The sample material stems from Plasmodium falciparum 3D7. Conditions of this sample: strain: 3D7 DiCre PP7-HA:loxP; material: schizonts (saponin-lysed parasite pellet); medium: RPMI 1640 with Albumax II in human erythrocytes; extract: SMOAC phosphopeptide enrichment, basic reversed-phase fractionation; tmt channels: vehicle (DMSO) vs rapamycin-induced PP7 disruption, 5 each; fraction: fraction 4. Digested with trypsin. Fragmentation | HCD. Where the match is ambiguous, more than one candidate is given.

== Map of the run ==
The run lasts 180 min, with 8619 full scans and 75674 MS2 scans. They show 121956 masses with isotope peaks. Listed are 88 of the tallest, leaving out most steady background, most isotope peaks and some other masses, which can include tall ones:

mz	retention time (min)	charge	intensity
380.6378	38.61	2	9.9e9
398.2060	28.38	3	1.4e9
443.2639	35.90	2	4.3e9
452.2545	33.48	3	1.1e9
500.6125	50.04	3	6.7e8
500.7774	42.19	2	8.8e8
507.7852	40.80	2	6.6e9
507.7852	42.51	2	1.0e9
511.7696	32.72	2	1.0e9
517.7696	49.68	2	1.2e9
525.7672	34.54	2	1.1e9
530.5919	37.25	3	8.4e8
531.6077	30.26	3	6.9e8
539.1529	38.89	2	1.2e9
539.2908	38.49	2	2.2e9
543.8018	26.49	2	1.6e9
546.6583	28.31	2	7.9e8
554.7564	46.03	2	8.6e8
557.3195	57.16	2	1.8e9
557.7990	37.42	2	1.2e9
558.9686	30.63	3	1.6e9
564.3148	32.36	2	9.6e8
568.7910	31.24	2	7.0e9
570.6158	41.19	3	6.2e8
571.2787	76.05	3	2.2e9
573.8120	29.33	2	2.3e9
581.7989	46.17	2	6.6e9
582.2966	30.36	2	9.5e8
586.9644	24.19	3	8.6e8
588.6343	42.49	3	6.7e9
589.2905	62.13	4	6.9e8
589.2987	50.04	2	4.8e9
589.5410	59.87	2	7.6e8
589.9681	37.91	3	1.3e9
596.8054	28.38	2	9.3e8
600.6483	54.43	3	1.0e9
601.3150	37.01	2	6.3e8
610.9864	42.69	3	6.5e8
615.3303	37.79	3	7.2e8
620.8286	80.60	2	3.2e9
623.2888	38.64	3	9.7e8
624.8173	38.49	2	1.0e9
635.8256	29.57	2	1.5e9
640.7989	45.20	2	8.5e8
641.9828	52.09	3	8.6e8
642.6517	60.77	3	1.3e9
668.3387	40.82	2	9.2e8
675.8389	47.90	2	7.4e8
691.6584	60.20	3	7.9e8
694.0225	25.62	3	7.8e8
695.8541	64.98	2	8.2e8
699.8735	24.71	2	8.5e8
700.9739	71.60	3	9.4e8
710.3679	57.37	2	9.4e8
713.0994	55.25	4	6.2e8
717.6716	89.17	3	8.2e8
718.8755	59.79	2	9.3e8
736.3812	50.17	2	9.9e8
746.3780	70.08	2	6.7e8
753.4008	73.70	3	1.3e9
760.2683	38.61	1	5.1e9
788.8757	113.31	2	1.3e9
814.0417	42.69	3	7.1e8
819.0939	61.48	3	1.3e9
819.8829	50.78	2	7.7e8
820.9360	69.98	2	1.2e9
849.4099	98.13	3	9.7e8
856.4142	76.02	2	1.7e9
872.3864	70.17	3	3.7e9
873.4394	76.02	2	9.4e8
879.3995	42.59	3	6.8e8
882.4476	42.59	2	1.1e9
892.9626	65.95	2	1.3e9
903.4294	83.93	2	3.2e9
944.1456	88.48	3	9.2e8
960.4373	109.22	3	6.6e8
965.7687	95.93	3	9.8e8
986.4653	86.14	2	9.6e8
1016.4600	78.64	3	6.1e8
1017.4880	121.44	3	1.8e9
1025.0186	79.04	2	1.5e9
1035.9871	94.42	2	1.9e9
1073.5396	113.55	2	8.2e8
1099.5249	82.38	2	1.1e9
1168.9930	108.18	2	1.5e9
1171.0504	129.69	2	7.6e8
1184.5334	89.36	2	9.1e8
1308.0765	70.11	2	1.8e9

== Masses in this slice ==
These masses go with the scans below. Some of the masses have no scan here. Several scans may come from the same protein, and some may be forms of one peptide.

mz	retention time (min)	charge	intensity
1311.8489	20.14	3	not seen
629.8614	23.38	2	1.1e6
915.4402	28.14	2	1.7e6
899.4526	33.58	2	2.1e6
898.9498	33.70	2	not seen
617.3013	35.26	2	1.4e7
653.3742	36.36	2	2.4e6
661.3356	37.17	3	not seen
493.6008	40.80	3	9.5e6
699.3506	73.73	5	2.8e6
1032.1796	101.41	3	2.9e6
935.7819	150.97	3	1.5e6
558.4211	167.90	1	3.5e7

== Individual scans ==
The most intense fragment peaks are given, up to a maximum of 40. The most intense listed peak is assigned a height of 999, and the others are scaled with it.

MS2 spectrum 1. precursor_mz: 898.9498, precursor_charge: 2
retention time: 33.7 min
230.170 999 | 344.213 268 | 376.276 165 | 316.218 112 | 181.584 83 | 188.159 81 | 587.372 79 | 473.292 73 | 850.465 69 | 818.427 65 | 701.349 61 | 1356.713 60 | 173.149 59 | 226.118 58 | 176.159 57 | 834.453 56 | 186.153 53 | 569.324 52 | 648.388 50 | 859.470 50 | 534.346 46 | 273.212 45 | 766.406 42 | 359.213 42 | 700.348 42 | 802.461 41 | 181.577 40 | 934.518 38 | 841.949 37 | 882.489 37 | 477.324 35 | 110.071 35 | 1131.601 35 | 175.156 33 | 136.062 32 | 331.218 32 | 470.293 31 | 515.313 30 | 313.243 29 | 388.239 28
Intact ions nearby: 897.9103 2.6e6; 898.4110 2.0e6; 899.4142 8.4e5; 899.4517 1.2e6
Peak assignments:
m/z 230.170: intact tag
m/z 316.218: a1+
m/z 344.213: b1+
m/z 376.276: y1+
m/z 477.324: y2+
m/z 534.346: y3+
m/z 569.324: b3+
m/z 648.388: y4+
m/z 766.406: b5-H3PO4+
m/z 834.453: y6+
Best match: [+229.1629]-NPQQS[+79.9663]VGENGTK[+229.1629], very high, 99%
From: Erythrocyte binding antigen-175 (PF3D7_0731500, Q8IBE8)

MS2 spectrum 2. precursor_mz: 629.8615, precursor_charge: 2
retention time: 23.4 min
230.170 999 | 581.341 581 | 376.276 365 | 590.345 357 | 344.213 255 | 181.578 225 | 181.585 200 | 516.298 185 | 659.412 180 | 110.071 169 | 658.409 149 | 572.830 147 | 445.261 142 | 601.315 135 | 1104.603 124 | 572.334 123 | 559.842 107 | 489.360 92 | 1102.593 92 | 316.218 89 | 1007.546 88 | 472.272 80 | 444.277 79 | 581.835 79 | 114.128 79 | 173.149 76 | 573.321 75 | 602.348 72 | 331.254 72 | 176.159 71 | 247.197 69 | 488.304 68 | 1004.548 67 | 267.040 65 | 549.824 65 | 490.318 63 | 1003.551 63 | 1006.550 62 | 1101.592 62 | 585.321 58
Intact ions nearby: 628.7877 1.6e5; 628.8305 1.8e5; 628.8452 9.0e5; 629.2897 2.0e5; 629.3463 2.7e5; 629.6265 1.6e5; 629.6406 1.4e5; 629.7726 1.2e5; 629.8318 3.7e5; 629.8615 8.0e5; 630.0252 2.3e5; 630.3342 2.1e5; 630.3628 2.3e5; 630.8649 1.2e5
Peak assignments:
m/z 230.170: intact tag
m/z 316.218: a1+
m/z 344.213: b1+
m/z 376.276: y1+
m/z 444.277: a2+
m/z 472.272: b2+
m/z 490.318: y2+
m/z 573.321: a3+
m/z 601.315: b3+
m/z 658.409: y4+
Best match: [+229.1629]-NQEPANK[+229.1629], low, 60%
From: Erythrocyte binding antigen-175 (PF3D7_0731500, Q8IBE8), if the peptide is right

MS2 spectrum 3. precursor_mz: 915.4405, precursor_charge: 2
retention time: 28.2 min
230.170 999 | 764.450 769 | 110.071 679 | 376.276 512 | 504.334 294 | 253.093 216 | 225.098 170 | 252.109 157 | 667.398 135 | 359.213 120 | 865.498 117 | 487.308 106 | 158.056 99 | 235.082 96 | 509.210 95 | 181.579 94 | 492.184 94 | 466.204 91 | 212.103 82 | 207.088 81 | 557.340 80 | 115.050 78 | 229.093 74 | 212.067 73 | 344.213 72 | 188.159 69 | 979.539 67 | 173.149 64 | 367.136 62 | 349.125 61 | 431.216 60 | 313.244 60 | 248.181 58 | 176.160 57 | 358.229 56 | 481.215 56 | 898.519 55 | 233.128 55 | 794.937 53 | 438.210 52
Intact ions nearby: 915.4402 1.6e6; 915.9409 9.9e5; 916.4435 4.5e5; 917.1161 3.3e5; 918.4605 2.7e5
Peak assignments: nothing assigned
Best match: no reliable match

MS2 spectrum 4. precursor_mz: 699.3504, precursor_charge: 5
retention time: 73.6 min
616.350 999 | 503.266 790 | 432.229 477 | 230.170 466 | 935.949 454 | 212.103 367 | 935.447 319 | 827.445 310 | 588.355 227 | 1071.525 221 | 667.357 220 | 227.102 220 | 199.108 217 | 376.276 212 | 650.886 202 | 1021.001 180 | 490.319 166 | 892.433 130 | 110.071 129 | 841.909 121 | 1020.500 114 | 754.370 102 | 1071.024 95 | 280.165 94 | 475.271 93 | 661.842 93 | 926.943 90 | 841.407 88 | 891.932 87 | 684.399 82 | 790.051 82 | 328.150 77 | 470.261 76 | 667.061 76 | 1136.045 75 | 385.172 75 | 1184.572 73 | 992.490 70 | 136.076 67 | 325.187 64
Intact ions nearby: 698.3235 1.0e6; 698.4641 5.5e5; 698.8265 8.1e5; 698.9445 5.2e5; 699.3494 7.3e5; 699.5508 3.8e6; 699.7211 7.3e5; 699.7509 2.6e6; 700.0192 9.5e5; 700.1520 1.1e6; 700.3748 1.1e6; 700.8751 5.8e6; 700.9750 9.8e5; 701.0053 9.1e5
Peak assignments:
m/z 110.071: imm. H
m/z 199.108: int(EP-CO)
m/z 212.103: int(PN)
m/z 227.102: int(EP)
m/z 230.170: intact tag
m/z 325.187: int(IPN)
m/z 328.150: int(PET)
m/z 376.276: y1+
m/z 385.172: int(PETG)
m/z 432.229: b2+
m/z 475.271: a3+
m/z 490.319: y2+
m/z 503.266: b3+
m/z 588.355: a4+
m/z 616.350: b4+
m/z 661.842: y9++
m/z 684.399: y4+
m/z 827.445: b6+
m/z 841.407: y12++
m/z 841.909: y12++ isotope
m/z 891.932: y13++
m/z 892.433: y13++ isotope
m/z 926.943: y14-NH3++
m/z 935.447: y14++
m/z 935.949: y14++ isotope
m/z 1020.500: y16++
m/z 1021.001: y16++ isotope
m/z 1071.024: y17++
m/z 1071.525: y17++ isotope
Best match: [+229.1629]-SDAIPNIGEPETGISTTEESRHEEGHNK[+229.1629], high, 90%
From: Erythrocyte binding antigen-175 (PF3D7_0731500, Q8IBE8)

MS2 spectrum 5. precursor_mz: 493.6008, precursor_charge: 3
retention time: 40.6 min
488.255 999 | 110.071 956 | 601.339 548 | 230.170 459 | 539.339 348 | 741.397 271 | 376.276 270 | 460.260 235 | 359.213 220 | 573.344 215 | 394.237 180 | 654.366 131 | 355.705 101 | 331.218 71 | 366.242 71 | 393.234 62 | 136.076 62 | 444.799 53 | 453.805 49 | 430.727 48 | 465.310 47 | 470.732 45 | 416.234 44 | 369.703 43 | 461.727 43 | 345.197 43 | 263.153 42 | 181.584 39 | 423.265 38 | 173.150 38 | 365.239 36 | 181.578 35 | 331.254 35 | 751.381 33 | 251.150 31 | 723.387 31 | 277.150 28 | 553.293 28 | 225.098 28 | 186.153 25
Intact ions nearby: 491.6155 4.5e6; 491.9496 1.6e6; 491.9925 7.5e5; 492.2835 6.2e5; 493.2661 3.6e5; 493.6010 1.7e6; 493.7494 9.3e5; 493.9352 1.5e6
Peak assignments:
m/z 110.071: imm. H
m/z 136.076: imm. Y
m/z 225.098: int(HS)
m/z 230.170: intact tag
m/z 251.150: int(LH)
m/z 331.218: a1+
m/z 359.213: b1+
m/z 369.703: b4++
m/z 376.276: y1+
m/z 430.727: y5-H2O++
m/z 460.260: a2+
m/z 461.727: b6-H2O++
m/z 470.732: b6++
m/z 488.255: b2+
m/z 539.339: y2+
m/z 573.344: a3+
m/z 601.339: b3+
m/z 654.366: y3+
m/z 723.387: y4-H2O+
m/z 741.397: y4+
Best match: [+229.1629]-EELHSDYK[+229.1629], very high, 99%
From: Erythrocyte binding antigen-175 (PF3D7_0731500, Q8IBE8)

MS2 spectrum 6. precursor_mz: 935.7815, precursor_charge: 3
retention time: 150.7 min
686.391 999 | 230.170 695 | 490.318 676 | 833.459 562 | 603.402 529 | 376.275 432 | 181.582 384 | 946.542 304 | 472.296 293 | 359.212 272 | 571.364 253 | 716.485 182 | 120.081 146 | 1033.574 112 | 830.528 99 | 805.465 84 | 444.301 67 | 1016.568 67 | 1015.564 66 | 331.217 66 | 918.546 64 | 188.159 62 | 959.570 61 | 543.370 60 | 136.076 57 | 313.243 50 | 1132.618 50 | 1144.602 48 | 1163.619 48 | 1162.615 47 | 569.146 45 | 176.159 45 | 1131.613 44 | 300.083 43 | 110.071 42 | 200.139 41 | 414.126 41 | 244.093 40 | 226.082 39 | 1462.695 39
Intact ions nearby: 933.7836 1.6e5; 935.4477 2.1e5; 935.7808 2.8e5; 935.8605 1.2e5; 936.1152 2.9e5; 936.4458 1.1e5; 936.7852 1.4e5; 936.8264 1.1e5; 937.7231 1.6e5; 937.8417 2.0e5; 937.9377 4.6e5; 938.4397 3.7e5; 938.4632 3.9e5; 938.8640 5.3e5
Peak assignments: nothing assigned
Best match: no reliable match

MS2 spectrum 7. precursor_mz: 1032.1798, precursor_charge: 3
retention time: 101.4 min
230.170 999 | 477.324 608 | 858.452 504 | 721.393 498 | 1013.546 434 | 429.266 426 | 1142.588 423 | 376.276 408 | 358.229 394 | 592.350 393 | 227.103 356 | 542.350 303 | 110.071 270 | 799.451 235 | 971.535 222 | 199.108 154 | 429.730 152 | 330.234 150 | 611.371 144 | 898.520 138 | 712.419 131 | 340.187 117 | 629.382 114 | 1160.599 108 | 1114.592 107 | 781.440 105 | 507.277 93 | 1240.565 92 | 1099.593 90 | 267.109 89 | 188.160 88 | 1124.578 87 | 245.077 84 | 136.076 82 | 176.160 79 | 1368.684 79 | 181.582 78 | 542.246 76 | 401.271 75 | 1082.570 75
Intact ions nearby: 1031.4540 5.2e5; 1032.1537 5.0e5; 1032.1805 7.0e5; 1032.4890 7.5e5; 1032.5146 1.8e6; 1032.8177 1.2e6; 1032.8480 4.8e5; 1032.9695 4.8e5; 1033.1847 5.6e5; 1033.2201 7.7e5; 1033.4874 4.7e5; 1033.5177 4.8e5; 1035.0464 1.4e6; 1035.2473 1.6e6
Peak assignments:
m/z 110.071: imm. H
m/z 199.108: int(EP-CO)
m/z 227.103: int(EP)
m/z 230.170: intact tag
m/z 245.077: int(DE)
m/z 267.109: int(HE)
m/z 330.234: a1+
m/z 340.187: int(PEL)
m/z 358.229: b1+
m/z 376.276: y1+
m/z 401.271: a2+
m/z 429.266: b2+
m/z 429.730: y5++
m/z 477.324: y2+
m/z 542.246: int(PELSD)
m/z 542.350: b3+
m/z 592.350: y3+
m/z 611.371: b4-H2O+
m/z 629.382: b4+
m/z 712.419: b5-H3PO4+
m/z 721.393: y4+
m/z 799.451: b6-H3PO4+
m/z 858.452: y5+
m/z 898.520: b7-H3PO4+
m/z 971.535: y6+
m/z 1013.546: b8-H3PO4+
m/z 1082.570: y7-NH3+
m/z 1099.593: y7+
m/z 1142.588: b9-H3PO4+
m/z 1240.565: b9+
m/z 1368.684: b11-H3PO4+
Best match: [+229.1629]-QALST[+79.9663]SVDEPELSDTLQLHEDTK[+229.1629], low, 45%; else [+229.1629]-QALSTS[+79.9663]VDEPELSDTLQLHEDTK[+229.1629], low, 40%; else [+229.1629]-QALS[+79.9663]TSVDEPELSDTLQLHEDTK[+229.1629], very low, 15%
From: Erythrocyte binding antigen-175 (PF3D7_0731500, Q8IBE8)

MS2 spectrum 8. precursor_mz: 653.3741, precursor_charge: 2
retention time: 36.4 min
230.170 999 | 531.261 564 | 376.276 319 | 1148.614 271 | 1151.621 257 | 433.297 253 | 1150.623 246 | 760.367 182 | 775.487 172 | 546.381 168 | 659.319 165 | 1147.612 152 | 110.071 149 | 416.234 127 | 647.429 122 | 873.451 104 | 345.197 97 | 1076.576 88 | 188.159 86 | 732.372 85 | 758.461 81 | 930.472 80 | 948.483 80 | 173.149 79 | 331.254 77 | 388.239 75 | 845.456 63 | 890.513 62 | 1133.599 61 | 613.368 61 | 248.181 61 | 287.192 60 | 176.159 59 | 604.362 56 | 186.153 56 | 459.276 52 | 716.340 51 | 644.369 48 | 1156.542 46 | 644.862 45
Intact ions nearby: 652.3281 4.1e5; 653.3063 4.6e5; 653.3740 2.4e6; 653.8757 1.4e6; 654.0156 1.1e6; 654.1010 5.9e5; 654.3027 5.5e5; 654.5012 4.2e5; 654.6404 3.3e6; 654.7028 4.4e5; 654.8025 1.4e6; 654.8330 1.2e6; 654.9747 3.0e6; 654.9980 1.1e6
Peak assignments:
m/z 230.170: intact tag
m/z 287.192: b1+
m/z 376.276: y1+
m/z 388.239: a2+
m/z 416.234: b2+
m/z 433.297: y2+
m/z 531.261: b3+
m/z 546.381: y3+
m/z 644.369: p-H2O++
m/z 644.862: p-NH3++
m/z 647.429: y4+
m/z 659.319: b4+
m/z 732.372: a5+
m/z 758.461: y5-NH3+
m/z 760.367: b5+
m/z 775.487: y5+
m/z 845.456: a6+
m/z 873.451: b6+
m/z 890.513: y6+
m/z 930.472: b7+
Best match: [+229.1629]-GEDQTLGK[+229.1629], very high, 99%
From: Erythrocyte binding antigen-175 (PF3D7_0731500, Q8IBE8)

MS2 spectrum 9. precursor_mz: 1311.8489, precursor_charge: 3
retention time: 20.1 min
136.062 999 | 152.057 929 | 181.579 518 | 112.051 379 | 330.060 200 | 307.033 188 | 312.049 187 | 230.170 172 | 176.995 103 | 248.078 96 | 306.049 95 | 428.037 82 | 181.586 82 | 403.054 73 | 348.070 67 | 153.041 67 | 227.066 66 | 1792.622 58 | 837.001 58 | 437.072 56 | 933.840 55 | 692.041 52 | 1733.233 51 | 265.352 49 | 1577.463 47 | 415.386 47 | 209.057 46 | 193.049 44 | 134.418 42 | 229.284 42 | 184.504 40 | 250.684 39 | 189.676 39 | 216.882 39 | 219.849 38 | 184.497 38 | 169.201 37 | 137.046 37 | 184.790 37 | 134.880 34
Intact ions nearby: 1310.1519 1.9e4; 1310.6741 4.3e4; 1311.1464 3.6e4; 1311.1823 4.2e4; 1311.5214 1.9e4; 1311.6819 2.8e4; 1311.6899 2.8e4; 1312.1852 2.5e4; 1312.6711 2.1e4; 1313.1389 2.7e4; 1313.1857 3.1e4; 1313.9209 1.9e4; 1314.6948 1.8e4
Peak assignments: nothing assigned
Best match: unidentified

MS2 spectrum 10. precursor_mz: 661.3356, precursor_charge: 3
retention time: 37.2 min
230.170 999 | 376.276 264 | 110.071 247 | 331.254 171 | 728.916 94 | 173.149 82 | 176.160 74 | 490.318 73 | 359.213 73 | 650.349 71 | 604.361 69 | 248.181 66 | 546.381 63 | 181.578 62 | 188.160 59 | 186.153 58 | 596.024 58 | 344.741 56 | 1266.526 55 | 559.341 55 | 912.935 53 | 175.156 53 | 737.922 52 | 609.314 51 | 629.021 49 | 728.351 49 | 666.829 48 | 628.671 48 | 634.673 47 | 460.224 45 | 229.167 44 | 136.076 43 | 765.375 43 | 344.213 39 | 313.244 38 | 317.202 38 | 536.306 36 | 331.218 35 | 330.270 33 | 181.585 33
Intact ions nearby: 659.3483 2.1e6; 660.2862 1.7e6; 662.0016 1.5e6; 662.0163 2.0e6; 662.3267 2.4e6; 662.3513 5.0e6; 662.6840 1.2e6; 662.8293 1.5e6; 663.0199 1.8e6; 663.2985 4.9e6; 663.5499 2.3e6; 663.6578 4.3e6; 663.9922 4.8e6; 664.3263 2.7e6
Peak assignments:
m/z 230.170: intact tag
m/z 331.218: a1+
m/z 359.213: b1+
m/z 376.276: y1+
m/z 536.306: y2+
m/z 609.314: b6++
m/z 650.349: y3+
m/z 666.829: b7++
m/z 765.375: y4+
m/z 1266.526: y8+
Best match: [+229.1629]-EK[+229.1629]PC[+57.0215]EDDNC[+57.0215]K[+229.1629], very high, 99%
From: Erythrocyte binding antigen-175 (PF3D7_0731500, Q8IBE8)

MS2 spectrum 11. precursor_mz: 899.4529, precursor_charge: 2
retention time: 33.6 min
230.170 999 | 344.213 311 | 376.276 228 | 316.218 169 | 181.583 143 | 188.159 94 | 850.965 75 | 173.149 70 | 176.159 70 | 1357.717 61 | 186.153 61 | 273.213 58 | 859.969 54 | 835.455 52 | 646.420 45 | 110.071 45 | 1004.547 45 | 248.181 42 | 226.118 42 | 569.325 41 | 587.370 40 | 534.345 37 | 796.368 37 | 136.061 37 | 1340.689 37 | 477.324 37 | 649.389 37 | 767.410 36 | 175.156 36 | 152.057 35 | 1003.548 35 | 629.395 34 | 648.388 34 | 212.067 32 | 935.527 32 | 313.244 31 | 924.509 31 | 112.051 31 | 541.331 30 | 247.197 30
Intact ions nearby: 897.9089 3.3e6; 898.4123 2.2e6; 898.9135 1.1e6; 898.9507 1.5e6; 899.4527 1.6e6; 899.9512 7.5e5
Peak assignments:
m/z 230.170: intact tag
m/z 316.218: a1+
m/z 344.213: b1+
m/z 376.276: y1+
m/z 477.324: y2+
m/z 534.345: y3+
m/z 541.331: a3+
m/z 569.325: b3+
m/z 648.388: y4+
m/z 649.389: y4+ isotope
Best match: [+229.1629]-NPQQS[+79.9663]VGENGTK[+229.1629] selected as M+1, very high, 99%
From: Erythrocyte binding antigen-175 (PF3D7_0731500, Q8IBE8)

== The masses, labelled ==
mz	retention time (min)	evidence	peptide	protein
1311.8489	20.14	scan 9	unassigned	-
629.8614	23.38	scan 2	[+229.1629]-NQEPANK[+229.1629] (uncertain)	Erythrocyte binding antigen-175 (Q8IBE8), if the peptide is right
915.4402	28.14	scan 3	unassigned	-
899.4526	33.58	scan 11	[+229.1629]-NPQQS[+79.9663]VGENGTK[+229.1629] selected as M+1	Erythrocyte binding antigen-175 (Q8IBE8)
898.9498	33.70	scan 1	[+229.1629]-NPQQS[+79.9663]VGENGTK[+229.1629]	Erythrocyte binding antigen-175 (Q8IBE8)
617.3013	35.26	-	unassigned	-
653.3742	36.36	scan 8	[+229.1629]-GEDQTLGK[+229.1629]	Erythrocyte binding antigen-175 (Q8IBE8)
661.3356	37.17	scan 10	[+229.1629]-EK[+229.1629]PC[+57.0215]EDDNC[+57.0215]K[+229.1629]	Erythrocyte binding antigen-175 (Q8IBE8)
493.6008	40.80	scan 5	[+229.1629]-EELHSDYK[+229.1629]	Erythrocyte binding antigen-175 (Q8IBE8)
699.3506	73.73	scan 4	[+229.1629]-SDAIPNIGEPETGISTTEESRHEEGHNK[+229.1629]	Erythrocyte binding antigen-175 (Q8IBE8)
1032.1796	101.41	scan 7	[+229.1629]-QALST[+79.9663]SVDEPELSDTLQLHEDTK[+229.1629] (site uncertain)	Erythrocyte binding antigen-175 (Q8IBE8)
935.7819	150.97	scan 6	unassigned	-
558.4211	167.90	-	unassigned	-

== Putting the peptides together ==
- Scans 1, 4, 5, 7, 8, 10 and 11: 6 peptides of Erythrocyte binding antigen-175 (PF3D7_0731500, Q8IBE8). These scans cover residues 654-663, 729-736, 794-805 and 834-892 of its 1502 residues. Scan 2 may belong here too.